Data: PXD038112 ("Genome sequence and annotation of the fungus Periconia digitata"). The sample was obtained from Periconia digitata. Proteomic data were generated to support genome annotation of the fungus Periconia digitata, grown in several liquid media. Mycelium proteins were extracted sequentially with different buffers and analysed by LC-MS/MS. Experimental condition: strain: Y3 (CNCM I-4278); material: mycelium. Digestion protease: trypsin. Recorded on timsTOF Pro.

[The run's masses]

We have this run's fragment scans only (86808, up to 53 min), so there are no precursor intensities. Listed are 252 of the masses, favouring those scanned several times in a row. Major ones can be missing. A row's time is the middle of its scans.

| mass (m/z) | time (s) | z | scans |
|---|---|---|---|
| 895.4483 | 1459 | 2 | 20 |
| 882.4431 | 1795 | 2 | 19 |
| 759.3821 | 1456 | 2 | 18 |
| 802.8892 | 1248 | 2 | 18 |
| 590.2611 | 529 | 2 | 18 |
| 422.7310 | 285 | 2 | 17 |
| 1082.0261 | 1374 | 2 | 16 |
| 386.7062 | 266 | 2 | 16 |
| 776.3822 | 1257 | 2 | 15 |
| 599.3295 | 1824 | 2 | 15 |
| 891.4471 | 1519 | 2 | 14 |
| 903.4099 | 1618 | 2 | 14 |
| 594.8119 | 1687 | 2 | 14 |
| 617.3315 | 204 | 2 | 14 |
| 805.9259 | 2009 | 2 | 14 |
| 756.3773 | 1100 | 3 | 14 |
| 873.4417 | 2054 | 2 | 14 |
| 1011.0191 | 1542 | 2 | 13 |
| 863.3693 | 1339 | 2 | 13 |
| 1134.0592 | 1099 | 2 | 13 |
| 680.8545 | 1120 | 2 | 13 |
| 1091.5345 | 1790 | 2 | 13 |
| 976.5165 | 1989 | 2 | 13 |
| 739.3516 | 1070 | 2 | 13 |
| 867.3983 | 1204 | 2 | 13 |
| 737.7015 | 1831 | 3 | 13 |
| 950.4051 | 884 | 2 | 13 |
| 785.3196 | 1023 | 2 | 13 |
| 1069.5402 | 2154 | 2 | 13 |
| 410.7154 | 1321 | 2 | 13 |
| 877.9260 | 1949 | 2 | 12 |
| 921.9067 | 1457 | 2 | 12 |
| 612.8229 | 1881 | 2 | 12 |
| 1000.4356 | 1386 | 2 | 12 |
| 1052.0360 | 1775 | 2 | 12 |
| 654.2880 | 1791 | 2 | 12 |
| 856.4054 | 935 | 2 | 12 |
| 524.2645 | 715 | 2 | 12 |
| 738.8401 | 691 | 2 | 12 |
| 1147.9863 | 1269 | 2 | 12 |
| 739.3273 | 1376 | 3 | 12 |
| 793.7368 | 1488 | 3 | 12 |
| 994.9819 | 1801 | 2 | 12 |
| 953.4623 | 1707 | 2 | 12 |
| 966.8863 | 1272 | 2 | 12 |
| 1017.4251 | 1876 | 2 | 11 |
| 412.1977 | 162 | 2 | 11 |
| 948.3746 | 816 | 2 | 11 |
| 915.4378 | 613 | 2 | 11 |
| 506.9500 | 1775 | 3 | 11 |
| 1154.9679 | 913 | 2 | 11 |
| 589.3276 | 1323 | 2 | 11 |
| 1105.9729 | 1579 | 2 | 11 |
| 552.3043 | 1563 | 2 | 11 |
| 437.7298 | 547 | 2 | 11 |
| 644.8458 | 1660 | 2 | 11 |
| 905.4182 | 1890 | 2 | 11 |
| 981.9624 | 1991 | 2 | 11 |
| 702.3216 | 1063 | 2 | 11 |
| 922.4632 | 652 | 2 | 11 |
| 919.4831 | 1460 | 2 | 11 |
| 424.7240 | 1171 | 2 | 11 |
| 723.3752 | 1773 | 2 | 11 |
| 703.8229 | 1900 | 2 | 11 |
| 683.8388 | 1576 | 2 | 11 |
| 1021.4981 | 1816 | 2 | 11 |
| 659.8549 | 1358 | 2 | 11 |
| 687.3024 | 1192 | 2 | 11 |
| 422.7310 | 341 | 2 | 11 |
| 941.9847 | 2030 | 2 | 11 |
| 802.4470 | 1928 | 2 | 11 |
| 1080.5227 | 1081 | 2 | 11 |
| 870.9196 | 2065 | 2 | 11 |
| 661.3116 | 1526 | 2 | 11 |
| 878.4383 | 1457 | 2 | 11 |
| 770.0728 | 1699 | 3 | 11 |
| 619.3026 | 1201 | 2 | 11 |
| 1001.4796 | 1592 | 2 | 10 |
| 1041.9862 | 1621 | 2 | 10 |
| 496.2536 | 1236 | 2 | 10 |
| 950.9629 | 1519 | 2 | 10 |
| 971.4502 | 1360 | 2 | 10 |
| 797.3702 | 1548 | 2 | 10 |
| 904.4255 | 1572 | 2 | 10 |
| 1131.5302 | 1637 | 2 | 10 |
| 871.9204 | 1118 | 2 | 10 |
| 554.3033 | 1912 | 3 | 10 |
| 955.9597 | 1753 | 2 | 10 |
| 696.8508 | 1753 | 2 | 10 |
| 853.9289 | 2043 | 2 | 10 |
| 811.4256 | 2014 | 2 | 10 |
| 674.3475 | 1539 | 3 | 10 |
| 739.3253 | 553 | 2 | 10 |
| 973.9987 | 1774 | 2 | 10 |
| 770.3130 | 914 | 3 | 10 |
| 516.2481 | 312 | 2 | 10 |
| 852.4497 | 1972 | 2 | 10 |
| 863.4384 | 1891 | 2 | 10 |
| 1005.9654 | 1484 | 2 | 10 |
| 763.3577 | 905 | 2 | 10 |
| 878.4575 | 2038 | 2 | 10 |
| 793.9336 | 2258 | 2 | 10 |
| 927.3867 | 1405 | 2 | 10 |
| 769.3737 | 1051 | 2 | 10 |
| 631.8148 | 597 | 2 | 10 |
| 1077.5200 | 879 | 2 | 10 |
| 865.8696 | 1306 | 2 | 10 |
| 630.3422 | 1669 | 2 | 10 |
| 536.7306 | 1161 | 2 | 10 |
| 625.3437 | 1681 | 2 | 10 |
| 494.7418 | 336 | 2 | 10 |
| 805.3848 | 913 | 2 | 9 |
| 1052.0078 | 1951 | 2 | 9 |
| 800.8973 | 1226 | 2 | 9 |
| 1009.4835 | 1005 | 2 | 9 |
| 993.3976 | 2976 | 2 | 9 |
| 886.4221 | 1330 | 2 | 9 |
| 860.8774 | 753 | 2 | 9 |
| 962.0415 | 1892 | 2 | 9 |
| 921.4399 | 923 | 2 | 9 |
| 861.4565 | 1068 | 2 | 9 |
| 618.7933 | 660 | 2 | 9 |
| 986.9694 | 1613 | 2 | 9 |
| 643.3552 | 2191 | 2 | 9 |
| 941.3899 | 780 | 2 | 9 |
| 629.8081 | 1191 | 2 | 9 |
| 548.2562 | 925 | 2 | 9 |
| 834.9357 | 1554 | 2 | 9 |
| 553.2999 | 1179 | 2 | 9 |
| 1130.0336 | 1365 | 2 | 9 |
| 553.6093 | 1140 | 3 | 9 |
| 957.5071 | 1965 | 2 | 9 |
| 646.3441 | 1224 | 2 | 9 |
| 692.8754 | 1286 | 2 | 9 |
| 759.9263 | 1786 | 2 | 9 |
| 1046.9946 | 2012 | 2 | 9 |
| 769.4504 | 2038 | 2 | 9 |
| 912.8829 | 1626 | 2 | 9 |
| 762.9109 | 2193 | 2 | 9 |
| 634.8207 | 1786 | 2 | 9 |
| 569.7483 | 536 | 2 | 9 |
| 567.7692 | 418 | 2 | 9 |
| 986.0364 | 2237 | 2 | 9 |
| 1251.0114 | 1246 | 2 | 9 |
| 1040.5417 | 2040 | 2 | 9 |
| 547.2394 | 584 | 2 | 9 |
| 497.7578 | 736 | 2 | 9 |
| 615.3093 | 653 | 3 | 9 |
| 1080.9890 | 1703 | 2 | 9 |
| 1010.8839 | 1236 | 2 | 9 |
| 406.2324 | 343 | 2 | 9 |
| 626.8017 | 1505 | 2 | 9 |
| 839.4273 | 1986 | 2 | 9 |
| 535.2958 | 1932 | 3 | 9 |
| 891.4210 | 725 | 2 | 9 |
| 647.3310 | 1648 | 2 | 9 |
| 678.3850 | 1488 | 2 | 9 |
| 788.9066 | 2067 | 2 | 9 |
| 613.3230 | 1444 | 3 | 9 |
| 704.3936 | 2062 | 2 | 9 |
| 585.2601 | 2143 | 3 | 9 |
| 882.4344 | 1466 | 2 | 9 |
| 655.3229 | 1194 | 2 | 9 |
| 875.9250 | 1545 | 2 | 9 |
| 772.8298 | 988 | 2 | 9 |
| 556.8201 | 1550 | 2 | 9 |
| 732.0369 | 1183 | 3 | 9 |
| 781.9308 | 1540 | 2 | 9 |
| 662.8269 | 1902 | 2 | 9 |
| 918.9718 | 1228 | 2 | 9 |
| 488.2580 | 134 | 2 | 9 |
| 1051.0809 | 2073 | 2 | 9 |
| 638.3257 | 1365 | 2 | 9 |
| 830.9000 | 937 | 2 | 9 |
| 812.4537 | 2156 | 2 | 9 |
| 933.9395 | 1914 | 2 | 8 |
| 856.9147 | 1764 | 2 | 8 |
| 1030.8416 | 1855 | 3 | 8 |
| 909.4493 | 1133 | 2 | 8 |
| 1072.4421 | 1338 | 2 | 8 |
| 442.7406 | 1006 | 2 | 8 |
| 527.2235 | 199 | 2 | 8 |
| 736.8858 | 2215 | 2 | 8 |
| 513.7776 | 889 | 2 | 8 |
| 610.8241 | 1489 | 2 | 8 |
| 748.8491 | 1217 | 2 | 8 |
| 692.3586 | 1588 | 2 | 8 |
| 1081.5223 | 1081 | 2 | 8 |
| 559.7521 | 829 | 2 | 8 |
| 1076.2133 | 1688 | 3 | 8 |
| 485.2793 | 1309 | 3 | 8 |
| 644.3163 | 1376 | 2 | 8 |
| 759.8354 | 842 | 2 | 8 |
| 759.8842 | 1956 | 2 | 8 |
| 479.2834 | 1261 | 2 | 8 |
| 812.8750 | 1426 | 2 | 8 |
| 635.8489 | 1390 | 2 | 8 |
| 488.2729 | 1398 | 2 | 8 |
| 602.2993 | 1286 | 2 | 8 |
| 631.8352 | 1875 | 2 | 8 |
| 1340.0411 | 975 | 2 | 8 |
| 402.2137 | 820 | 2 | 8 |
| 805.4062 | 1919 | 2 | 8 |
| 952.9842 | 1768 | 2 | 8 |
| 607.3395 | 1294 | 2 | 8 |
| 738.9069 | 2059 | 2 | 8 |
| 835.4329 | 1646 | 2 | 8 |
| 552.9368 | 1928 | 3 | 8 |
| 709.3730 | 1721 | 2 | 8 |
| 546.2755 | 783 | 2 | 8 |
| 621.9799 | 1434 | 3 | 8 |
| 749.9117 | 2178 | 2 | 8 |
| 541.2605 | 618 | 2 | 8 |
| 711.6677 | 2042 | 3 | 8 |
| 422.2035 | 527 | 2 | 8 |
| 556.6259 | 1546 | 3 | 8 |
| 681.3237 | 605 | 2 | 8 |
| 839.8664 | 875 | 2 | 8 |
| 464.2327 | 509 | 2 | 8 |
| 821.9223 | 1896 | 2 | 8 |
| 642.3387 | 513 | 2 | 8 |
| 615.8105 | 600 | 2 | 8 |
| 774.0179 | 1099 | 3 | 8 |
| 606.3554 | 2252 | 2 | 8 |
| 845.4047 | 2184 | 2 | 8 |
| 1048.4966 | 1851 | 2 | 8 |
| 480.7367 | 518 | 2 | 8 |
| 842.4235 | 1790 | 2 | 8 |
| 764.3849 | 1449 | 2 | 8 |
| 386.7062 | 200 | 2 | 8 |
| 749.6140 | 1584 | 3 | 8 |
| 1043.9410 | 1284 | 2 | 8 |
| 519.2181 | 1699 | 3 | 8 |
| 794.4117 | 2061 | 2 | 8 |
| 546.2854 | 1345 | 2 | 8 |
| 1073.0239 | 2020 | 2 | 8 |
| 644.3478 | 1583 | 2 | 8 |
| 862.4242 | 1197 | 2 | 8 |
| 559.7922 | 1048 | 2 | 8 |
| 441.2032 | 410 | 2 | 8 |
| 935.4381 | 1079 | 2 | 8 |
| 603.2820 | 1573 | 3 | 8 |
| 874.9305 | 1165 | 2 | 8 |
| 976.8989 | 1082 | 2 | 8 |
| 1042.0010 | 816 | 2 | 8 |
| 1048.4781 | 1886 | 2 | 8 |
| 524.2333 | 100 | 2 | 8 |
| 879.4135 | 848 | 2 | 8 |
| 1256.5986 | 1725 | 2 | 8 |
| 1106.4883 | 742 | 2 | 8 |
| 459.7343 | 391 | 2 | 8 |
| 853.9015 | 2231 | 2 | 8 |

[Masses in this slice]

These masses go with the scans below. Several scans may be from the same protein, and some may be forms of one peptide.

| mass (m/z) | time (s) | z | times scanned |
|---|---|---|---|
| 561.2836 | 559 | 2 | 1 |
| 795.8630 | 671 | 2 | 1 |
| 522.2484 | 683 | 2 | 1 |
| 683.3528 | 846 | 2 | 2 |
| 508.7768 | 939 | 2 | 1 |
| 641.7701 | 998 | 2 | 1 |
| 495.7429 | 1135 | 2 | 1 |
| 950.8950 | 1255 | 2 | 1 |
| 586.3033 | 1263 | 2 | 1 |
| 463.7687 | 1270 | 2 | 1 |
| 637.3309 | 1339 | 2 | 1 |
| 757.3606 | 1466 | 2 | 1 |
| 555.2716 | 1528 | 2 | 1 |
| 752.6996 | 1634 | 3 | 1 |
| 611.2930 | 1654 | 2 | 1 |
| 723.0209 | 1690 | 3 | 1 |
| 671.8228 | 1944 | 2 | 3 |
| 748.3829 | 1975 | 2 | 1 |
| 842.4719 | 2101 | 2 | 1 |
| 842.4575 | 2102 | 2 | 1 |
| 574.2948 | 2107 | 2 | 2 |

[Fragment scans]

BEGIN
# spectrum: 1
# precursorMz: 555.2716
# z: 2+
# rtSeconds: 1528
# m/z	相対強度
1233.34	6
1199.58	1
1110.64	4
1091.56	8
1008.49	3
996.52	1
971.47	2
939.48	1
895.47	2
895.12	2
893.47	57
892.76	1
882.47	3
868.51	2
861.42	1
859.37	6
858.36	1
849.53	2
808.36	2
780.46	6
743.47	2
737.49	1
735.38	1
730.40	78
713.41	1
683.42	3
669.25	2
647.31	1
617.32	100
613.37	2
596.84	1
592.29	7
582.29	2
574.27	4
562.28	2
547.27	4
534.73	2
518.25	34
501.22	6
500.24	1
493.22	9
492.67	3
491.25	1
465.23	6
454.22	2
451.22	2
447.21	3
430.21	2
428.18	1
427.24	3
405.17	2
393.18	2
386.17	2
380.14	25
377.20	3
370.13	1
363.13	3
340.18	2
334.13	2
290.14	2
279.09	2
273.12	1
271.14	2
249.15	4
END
Top hit: TDYIVIDDR, confident, 99%
Annotation: y5 = 617.32; y6 = 730.40; y7 = 893.47; y4 = 518.25; b3 = 380.14; b4 = 493.22; b5 = 592.29; a4 = 465.23; y4-NH3 = 501.22; y8 = 1008.49; y2 = 290.14; y3 = 405.17; y4-H2O = 500.24; internal DYIV = 491.25; y2-NH3 = 273.12

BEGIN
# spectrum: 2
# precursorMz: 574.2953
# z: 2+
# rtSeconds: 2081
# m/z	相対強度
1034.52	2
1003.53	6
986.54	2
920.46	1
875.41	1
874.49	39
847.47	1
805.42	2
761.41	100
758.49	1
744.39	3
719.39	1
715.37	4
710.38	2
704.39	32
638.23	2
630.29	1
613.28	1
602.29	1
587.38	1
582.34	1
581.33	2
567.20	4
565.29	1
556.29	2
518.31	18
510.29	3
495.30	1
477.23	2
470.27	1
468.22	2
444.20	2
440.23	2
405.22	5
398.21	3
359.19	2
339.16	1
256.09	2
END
Top hit: GSELGWLMVR, confident, 99%
Annotation: y6 = 761.41; y7 = 874.49; y5 = 704.39; y4 = 518.31; y8 = 1003.53; y3 = 405.22; b3-H2O = 256.09; b5 = 444.20; a6 = 602.29; precursor-H2O^2 = 565.29; b6 = 630.29

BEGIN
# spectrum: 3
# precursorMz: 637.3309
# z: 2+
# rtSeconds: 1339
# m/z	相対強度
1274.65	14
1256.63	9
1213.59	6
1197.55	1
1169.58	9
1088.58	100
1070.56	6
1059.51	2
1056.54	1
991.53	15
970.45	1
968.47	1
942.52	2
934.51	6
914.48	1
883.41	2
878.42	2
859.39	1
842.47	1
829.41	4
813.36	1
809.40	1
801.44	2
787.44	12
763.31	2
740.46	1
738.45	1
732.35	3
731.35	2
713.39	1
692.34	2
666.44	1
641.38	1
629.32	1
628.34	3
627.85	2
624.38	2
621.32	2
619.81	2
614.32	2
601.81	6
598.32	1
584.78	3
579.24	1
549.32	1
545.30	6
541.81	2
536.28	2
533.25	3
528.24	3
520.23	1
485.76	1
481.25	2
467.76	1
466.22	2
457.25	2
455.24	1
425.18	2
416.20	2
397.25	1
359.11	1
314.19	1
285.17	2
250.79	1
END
Top hit: ANPGFYNIHLK, confident, 99%
Annotation: y9 = 1088.58; y8 = 991.53; y6 = 787.44; y10^2 = 601.81; y7 = 934.51; y5 = 624.38; internal PGFYNI = 692.34; y9-NH3^2 = 536.28; y3 = 397.25; y7^2 = 467.76; b8-H2O = 859.39

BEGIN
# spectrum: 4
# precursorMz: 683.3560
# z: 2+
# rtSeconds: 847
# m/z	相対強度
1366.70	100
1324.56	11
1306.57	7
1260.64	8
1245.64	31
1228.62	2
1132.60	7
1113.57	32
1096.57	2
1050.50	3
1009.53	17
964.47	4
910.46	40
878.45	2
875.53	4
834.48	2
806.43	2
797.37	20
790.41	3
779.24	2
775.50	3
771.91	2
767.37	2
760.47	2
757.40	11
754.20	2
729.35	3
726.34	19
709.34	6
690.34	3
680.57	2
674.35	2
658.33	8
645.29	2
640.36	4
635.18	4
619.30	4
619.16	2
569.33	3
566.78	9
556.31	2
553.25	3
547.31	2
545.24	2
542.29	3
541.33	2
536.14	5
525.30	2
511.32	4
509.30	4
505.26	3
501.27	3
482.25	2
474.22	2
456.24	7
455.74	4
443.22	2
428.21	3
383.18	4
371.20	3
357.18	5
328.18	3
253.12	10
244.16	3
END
Top hit: GAEVVLATEKDPH, tentative, 60%; none of these, tentative, 40%
Annotation: y8 = 910.46; b11 = 1113.57; y7 = 797.37; y6 = 726.34; y9 = 1009.53; y2 = 253.12; b5 = 456.24; b4 = 357.18; b7 = 640.36; b6 = 569.33; y9^2 = 505.26; b11-NH3 = 1096.57; precursor-H2O^2 = 674.35; a6 = 541.33; internal TEKD = 474.22

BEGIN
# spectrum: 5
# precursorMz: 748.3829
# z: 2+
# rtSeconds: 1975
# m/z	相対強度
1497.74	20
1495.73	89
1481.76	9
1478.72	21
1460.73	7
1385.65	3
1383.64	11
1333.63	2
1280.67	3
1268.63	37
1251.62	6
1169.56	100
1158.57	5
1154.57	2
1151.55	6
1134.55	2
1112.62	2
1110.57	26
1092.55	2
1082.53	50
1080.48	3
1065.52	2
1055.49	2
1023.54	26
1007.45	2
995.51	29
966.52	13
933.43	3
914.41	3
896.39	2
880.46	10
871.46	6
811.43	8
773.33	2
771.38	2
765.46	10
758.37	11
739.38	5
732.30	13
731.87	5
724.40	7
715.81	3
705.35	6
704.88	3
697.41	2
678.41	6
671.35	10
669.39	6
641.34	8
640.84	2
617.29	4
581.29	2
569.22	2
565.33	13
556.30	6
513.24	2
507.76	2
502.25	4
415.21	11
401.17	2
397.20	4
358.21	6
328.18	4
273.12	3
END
Top hit: SQGLSGPEAISLLSH, fairly confident, 90%
Annotation: y10 = 1023.54; y11 = 1110.57; y9 = 966.52; y5 = 556.30; y6 = 669.39; precursor-H2O^2 = 739.38; y13 = 1280.67; y14^2 = 704.88; b3 = 273.12; y13^2 = 640.84; y11-H2O = 1092.55

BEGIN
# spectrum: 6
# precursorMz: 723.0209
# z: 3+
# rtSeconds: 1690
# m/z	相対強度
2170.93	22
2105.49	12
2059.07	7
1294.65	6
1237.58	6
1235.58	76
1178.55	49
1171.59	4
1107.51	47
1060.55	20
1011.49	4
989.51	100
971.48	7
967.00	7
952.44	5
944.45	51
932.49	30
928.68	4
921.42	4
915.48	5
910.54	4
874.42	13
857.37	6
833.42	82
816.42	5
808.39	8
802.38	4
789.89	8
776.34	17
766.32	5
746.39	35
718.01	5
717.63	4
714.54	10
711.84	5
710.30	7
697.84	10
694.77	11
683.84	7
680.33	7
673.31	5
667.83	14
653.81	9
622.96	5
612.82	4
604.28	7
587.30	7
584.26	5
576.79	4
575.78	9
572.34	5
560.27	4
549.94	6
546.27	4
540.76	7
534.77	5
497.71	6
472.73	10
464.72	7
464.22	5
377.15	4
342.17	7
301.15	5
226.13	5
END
Top hit: IHNPQPDAAYAGVSEDLLEK, fairly confident, 90%
Annotation: y9 = 989.51; y7 = 833.42; b12 = 1235.58; b9 = 944.45; b11 = 1178.55; b10 = 1107.51; y6 = 746.39; y8 = 932.49; y10 = 1060.55; b13^2 = 667.83; b9^2 = 472.73; y12 = 1294.65; y8-NH3 = 915.48; b9-NH3^2 = 464.22; b7 = 802.38

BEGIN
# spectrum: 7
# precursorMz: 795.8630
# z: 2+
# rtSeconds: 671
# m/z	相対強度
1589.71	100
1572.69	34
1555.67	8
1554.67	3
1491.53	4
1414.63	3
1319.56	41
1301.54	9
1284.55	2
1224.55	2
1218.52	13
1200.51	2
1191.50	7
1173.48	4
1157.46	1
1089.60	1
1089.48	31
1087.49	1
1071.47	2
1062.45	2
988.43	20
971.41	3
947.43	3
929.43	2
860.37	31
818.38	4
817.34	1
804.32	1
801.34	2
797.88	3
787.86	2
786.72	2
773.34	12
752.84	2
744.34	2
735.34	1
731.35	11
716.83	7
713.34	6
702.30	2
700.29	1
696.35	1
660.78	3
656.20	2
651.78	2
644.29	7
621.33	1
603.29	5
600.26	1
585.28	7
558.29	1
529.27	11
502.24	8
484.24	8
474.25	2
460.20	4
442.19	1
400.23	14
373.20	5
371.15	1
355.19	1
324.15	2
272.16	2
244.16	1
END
Top hit: SAITETQSEDEPQR, confident, 99%
Annotation: y11 = 1319.56; y9 = 1089.48; y7 = 860.37; y8 = 988.43; y3 = 400.23; y10 = 1218.52; y6 = 773.34; y4 = 529.27; b7 = 731.35; y11-H2O = 1301.54; b5-H2O = 484.24; b5 = 502.24; b6-H2O = 585.28; y5 = 644.29; b11 = 1191.50; y12^2 = 716.83; b7-H2O = 713.34; b6 = 603.29; b4 = 373.20; b11-H2O = 1173.48; internal TETQ = 460.20; b8 = 818.38; y8-NH3 = 971.41; y12-H2O = 1414.63; b9 = 947.43; a5 = 474.25; y9-H2O = 1071.47; b9-H2O = 929.43; b8-NH3 = 801.34; y10-H2O = 1200.51; y11-NH3^2 = 651.78; b10 = 1062.45; b3 = 272.16; b4-H2O = 355.19

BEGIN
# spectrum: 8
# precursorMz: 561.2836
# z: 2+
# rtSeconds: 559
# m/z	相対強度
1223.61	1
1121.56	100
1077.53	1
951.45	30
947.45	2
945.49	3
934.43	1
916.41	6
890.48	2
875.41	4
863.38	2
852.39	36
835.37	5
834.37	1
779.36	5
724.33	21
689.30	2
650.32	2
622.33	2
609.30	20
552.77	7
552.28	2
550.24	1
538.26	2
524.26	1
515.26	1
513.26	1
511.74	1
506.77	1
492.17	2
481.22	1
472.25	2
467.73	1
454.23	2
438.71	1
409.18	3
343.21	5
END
Top hit: GIVQDHEPAR, confident, 99%
Annotation: precursor = 1121.56; y7 = 852.39; y8 = 951.45; y6 = 724.33; y5 = 609.30; precursor-NH3^2 = 552.77; y7-NH3 = 835.37; b7 = 779.36; y3 = 343.21; b6 = 650.32; a6 = 622.33; precursor-H2O^2 = 552.28; y4 = 472.25; b9 = 947.45; y4-H2O = 454.23; y8-NH3 = 934.43; b8^2 = 438.71; y7-H2O = 834.37; y9-NH3^2 = 524.26

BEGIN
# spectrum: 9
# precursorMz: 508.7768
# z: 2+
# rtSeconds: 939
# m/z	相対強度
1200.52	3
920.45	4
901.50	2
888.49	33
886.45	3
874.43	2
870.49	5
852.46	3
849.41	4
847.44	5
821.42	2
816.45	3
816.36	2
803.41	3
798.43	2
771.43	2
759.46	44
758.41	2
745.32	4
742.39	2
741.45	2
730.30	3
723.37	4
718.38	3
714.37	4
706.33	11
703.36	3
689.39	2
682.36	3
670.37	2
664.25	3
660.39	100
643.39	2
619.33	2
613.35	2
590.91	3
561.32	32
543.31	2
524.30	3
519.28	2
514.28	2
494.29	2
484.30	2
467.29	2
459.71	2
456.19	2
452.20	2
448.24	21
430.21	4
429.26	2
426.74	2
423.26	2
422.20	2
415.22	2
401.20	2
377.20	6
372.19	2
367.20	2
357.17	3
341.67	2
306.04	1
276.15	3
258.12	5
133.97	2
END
Top hit: GAEVVLATEK, confident, 99%
Annotation: y6 = 660.39; y7 = 759.46; y8 = 888.49; y5 = 561.32; y4 = 448.24; y3 = 377.20; y8-H2O = 870.49; y2 = 276.15; b4 = 357.17; y5-H2O = 543.31; y7-H2O = 741.45

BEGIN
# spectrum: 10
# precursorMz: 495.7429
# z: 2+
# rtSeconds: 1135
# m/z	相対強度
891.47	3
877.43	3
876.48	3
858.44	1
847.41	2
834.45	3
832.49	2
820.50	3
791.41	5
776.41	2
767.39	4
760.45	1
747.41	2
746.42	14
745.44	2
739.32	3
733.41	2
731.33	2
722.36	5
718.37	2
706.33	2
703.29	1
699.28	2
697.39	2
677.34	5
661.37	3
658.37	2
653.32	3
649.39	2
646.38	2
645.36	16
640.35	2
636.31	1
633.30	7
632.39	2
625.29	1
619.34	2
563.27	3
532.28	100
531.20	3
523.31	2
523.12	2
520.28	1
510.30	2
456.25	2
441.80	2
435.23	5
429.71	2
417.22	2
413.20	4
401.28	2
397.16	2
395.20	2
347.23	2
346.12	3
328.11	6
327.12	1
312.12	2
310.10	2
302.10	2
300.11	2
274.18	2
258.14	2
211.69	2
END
Top hit: EDTLPYPR, confident, 98%
Annotation: y4 = 532.28; y5 = 645.36; y6 = 746.42; b3-H2O = 328.11; y3 = 435.23; b3 = 346.12; y3-H2O = 417.22

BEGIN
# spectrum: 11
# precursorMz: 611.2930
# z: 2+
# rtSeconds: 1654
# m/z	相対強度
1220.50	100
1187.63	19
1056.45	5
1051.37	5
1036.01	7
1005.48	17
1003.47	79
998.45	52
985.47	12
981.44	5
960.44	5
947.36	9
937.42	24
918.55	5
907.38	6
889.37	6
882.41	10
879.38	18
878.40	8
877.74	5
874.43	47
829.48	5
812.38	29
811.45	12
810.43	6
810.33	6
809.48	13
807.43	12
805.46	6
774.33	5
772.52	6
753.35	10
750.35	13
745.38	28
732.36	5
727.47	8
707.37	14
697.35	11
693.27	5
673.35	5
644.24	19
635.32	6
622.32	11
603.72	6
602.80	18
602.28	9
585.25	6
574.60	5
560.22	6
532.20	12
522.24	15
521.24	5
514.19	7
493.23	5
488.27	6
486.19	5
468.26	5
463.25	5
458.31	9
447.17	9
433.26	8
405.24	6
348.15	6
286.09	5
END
Top hit: AFEEDTWVPK, tentative, 45%; none of these, tentative, 55%
Annotation: y8 = 1003.47; y7 = 874.43; y6 = 745.38; internal EDTW = 532.20; y8-H2O = 985.47; precursor-H2O^2 = 602.28; b3 = 348.15; y8-H2O^2 = 493.23; b6 = 693.27

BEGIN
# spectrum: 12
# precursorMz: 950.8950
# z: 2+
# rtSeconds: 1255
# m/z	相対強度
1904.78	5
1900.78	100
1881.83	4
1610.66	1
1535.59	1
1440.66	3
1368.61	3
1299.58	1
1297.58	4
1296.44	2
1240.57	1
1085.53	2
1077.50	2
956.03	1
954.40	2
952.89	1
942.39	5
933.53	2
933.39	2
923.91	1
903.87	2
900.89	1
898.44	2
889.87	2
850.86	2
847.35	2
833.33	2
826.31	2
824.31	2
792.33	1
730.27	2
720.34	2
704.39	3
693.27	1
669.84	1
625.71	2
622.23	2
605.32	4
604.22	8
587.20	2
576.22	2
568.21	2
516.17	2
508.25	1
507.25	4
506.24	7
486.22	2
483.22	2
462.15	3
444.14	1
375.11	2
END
Top hit: DSDGSAAGYDEEVVTGGSGK, fairly confident, 90%
Annotation: b7 = 604.22; precursor-NH3^2 = 942.39; y13 = 1297.58; y7 = 605.32; y14 = 1368.61; b5 = 462.15; y8 = 704.39; b9 = 824.31; y15^2 = 720.34; a7 = 576.22; y11 = 1077.50; y12 = 1240.57; b16-H2O = 1535.59; b5-H2O = 444.14; b17 = 1610.66

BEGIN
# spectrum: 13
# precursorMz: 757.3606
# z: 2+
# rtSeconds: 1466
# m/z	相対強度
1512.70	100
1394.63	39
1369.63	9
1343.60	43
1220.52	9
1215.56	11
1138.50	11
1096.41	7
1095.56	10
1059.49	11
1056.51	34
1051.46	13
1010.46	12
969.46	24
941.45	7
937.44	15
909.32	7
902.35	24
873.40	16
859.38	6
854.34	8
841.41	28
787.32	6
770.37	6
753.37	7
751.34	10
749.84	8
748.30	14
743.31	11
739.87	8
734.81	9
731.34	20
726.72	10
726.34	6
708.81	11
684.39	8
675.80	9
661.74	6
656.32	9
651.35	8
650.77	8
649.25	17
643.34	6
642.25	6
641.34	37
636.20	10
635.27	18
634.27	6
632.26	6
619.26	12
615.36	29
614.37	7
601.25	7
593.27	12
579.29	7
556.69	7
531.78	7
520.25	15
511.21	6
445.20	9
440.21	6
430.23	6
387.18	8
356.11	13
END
Top hit: VAESASQAEWVHVT, confident, 99%
Annotation: y12 = 1343.60; b13 = 1394.63; y5 = 641.34; y9 = 1056.51; y7 = 841.41; y8 = 969.46; b9 = 873.40; y9-NH3^2 = 520.25; b10 = 1059.49; b4 = 387.18; b5-H2O = 440.21; y6 = 770.37; b8-H2O = 726.34

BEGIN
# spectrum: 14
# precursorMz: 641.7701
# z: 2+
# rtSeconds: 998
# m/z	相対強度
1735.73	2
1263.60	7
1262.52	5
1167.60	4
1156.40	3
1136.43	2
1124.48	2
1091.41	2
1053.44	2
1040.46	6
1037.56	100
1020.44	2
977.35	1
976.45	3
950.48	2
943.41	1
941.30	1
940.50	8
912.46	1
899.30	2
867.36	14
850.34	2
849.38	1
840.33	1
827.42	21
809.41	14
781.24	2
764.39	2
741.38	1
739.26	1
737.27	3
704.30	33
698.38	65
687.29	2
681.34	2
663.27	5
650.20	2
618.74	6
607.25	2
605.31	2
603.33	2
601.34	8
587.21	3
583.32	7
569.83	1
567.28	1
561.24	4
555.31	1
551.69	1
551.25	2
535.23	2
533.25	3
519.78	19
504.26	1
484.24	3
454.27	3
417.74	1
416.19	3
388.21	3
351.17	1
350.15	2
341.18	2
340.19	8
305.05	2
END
Top hit: GTAWYPGENC[Carbamidomethyl]K, confident, 99%
Annotation: y6 = 704.30; y7 = 867.36; b5-H2O = 561.24; b4 = 416.19; b10 = 1136.43; y8 = 1053.44; y7-NH3 = 850.34; y9 = 1124.48; y5 = 607.25

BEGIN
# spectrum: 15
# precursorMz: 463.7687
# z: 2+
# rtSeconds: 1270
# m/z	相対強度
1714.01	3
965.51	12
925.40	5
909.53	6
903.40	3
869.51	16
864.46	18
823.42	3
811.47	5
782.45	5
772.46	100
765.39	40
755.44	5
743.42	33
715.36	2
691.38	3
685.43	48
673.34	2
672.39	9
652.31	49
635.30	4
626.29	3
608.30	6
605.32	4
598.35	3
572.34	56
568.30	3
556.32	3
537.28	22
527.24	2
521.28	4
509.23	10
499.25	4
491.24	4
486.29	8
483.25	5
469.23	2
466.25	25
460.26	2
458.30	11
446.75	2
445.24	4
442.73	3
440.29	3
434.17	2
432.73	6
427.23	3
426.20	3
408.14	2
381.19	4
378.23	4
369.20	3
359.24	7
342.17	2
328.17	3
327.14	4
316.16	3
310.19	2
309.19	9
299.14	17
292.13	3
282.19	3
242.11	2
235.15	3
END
Top hit: GPSINVALR, confident, 99%
Annotation: y7 = 772.46; y5 = 572.34; y6 = 685.43; y8 = 869.51; y4 = 458.30; y3 = 359.24; y7-NH3 = 755.44; b6 = 568.30; b3 = 242.11; b5 = 469.23

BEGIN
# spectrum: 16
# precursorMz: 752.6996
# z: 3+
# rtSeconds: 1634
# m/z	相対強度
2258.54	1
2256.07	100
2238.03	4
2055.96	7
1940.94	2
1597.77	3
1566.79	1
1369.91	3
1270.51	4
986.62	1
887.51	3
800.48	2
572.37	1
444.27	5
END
Top hit: SLDTELHDDEDVSDLKPLSK, fairly confident, 90%
Annotation: precursor = 2256.07; y18 = 2055.96; y8^2 = 444.27; b11 = 1270.51; y8 = 887.51; y14 = 1597.77; y17 = 1940.94; y7 = 800.48; y5 = 572.37

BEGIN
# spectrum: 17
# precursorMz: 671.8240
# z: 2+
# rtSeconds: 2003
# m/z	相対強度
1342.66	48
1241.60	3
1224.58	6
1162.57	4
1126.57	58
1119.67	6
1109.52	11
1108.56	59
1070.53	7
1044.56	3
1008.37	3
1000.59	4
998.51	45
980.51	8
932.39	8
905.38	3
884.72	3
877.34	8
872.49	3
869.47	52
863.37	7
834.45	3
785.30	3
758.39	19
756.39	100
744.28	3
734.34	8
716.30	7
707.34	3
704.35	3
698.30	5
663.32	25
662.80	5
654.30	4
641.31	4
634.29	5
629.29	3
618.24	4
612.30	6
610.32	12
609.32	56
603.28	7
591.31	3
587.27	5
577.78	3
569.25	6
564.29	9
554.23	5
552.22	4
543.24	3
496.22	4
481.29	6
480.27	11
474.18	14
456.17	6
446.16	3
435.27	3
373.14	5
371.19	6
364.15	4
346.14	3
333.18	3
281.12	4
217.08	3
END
Top hit: TDQELFESFVK, confident, 99%
Annotation: y6 = 756.39; y9-H2O = 1108.56; y9 = 1126.57; y5 = 609.32; y7 = 869.47; y8 = 998.51; precursor-NH3^2 = 663.32; b4 = 474.18; y9-NH3 = 1109.52; y4 = 480.27; b6 = 734.34; b8-H2O = 932.39; y8-H2O = 980.51; b7 = 863.37; b4-H2O = 456.17; y10-NH3 = 1224.58; b5-H2O = 569.25; internal QEL = 371.19; y10-H2O^2 = 612.30; b5 = 587.27; internal FES = 364.15; y5-H2O = 591.31; y10 = 1241.60; b2 = 217.08

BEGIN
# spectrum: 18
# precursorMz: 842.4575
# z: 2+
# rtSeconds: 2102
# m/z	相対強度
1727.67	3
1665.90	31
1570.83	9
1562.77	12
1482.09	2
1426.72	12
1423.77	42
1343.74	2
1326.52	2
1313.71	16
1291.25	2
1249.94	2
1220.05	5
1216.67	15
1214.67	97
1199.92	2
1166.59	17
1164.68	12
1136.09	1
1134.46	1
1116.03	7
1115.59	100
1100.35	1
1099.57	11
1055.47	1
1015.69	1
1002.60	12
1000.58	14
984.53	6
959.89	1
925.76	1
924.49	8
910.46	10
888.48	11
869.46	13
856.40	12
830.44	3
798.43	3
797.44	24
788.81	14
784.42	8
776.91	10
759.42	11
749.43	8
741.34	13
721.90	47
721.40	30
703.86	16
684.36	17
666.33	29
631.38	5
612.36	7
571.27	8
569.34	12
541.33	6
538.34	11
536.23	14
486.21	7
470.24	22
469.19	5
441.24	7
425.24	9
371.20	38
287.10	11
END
Top hit: IEQVVDIQELEQIK, confident, 99%
Annotation: y9 = 1115.59; y10 = 1214.67; y12^2+i = 721.90; y12-H2O = 1423.77; b3 = 371.20; y12^2 = 721.40; b7 = 797.44; b6 = 684.36; y11 = 1313.71; y8 = 1000.58; y7-H2O = 869.46; y6 = 759.42; y13-H2O^2 = 776.91; y13 = 1570.83; y5-H2O = 612.36

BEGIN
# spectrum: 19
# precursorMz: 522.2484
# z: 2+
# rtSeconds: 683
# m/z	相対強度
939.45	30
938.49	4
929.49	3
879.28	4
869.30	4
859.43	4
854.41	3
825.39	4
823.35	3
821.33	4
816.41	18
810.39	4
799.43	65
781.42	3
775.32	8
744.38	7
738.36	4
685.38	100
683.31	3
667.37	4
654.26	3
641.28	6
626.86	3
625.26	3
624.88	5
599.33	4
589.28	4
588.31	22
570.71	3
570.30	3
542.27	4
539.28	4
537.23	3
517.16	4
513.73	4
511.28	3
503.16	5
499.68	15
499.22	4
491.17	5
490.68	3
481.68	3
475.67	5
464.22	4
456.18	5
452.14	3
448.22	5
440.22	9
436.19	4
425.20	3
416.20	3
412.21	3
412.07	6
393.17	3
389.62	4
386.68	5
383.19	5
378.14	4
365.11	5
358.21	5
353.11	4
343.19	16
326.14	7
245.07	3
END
Top hit: DENPNVEVK, fairly confident, 85%; none of these, doubtful, 15%
Annotation: y6 = 685.38; y7 = 799.43; b4 = 456.18; precursor-NH3^2 = 513.73; internal PNVEV = 539.28; y6-H2O = 667.37; y7-H2O = 781.42

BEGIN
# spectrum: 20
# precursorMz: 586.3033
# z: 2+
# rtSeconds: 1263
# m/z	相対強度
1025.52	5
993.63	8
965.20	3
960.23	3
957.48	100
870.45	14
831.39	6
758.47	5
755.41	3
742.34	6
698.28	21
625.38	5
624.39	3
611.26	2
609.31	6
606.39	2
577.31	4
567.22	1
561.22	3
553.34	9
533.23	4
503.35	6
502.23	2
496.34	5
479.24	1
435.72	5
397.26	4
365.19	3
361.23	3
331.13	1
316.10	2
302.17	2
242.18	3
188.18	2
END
Top hit: TLSDMAGVHLK, confident, 99%
Annotation: y9 = 957.48; y8 = 870.45; y5 = 553.34; y8^2 = 435.72; b10 = 1025.52; precursor-H2O^2 = 577.31; y3 = 397.26; y2-H2O = 242.18; y7 = 755.41; internal AGVH = 365.19; y6 = 624.39; b3 = 302.17; y9^2 = 479.24

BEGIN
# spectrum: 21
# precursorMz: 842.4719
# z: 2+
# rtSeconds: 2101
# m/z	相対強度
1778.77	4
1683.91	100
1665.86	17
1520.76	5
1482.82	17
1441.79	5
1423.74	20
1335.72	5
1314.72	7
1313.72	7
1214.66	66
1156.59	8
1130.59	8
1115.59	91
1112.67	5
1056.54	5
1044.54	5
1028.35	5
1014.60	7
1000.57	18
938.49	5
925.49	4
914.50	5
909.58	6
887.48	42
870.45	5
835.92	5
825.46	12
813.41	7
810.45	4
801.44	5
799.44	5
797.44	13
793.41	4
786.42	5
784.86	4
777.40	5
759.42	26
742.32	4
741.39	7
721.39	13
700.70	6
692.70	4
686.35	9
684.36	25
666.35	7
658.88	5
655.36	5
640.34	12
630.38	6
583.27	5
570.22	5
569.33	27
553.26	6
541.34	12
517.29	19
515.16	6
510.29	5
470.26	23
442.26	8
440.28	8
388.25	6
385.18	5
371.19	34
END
The same precursor as scan 18 and at about the same time. Recurring here: that scan's b6, b7, y6, y8, y9, y10, y11 and y12^2.
Top hit: IEQVVDIQELEQIK, fairly confident, 90%
Annotation: precursor = 1683.91; y9 = 1115.59; y10 = 1214.66; y7 = 887.48; b3 = 371.19; b5 = 569.33; y6 = 759.42; b6 = 684.36; b4 = 470.26; y12-H2O = 1423.74; y4 = 517.29; y8 = 1000.57; b7 = 797.44; y12^2 = 721.39; a5 = 541.34; a4 = 442.26; b6-H2O = 666.35; y11+i = 1314.72; y11 = 1313.72; y3 = 388.25; y5 = 630.38; y7-NH3 = 870.45; y12 = 1441.79; y13-NH3^2 = 777.40; b13-NH3 = 1520.76; b8 = 925.49

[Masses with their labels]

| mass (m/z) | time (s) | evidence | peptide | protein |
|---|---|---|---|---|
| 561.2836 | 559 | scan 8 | GIVQDHEPAR | Uracil permease (A0A9W4XWK9) |
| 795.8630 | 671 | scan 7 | SAITETQSEDEPQR | UDP-glucose:glycoprotein glucosyltransferase (A0A9W4UGJ6) |
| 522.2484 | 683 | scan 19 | DENPNVEVK | UDP-glucose:glycoprotein glucosyltransferase (A0A9W4UGJ6) |
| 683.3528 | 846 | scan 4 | GAEVVLATEKDPH (uncertain) | UDP-glucose:glycoprotein glucosyltransferase (A0A9W4UGJ6), if the peptide is right |
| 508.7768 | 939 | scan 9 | GAEVVLATEK | UDP-glucose:glycoprotein glucosyltransferase (A0A9W4UGJ6) |
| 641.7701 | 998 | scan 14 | GTAWYPGENC[Carbamidomethyl]K | Large ribosomal subunit protein bL27m (A0A9W4XFL4) |
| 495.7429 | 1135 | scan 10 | EDTLPYPR | Large ribosomal subunit protein bL27m (A0A9W4XFL4) |
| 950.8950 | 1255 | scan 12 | DSDGSAAGYDEEVVTGGSGK | Uracil permease (A0A9W4XWK9) |
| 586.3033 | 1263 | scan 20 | TLSDMAGVHLK | UDP-glucose:glycoprotein glucosyltransferase (A0A9W4UGJ6) |
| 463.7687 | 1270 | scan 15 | GPSINVALR | UDP-glucose:glycoprotein glucosyltransferase (A0A9W4UGJ6) |
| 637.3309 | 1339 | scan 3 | ANPGFYNIHLK | UDP-glucose:glycoprotein glucosyltransferase (A0A9W4UGJ6) |
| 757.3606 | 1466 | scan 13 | VAESASQAEWVHVT | UDP-glucose:glycoprotein glucosyltransferase (A0A9W4UGJ6) |
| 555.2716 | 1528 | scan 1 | TDYIVIDDR | UDP-glucose:glycoprotein glucosyltransferase (A0A9W4UGJ6) |
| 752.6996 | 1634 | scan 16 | SLDTELHDDEDVSDLKPLSK | UDP-glucose:glycoprotein glucosyltransferase (A0A9W4UGJ6) |
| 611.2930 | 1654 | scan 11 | AFEEDTWVPK (only a guess) | UDP-glucose:glycoprotein glucosyltransferase (A0A9W4UGJ6), if the peptide is right |
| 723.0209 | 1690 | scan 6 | IHNPQPDAAYAGVSEDLLEK | UDP-glucose:glycoprotein glucosyltransferase (A0A9W4UGJ6) |
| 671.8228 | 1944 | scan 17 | TDQELFESFVK | UDP-glucose:glycoprotein glucosyltransferase (A0A9W4UGJ6) |
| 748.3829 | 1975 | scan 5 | SQGLSGPEAISLLSH | UDP-glucose:glycoprotein glucosyltransferase (A0A9W4UGJ6) |
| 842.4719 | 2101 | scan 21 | IEQVVDIQELEQIK | UDP-glucose:glycoprotein glucosyltransferase (A0A9W4UGJ6) |
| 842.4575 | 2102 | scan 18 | IEQVVDIQELEQIK | UDP-glucose:glycoprotein glucosyltransferase (A0A9W4UGJ6) |
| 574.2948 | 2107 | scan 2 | GSELGWLMVR | Uracil permease (A0A9W4XWK9) |

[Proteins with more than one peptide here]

- Scans 1, 3, 5, 6, 7, 9, 13, 15, 16, 17, 18, 19, 20 and 21: 13 peptides of UDP-glucose:glycoprotein glucosyltransferase (PDIGIT_LOCUS8399, A0A9W4UGJ6). These scans cover residues 27-35, 76-86, 243-251, 264-283, 386-414, 691-704, 726-734, 736-755, 936-946, 1058-1067, 1087-1097 and 1488-1501 of its 1523 residues. Scans 4 and 11 may belong here too.
- Scans 2, 8 and 12: 3 peptides of Uracil permease (PDIGIT_LOCUS14219, A0A9W4XWK9). These scans cover residues 247-256 and 538-567 of its 569 residues.
- Scans 10 and 14: 2 peptides of Large ribosomal subunit protein bL27m (PDIGIT_LOCUS3111, A0A9W4XFL4). These scans cover residues 90-100 and 137-144 of its 269 residues.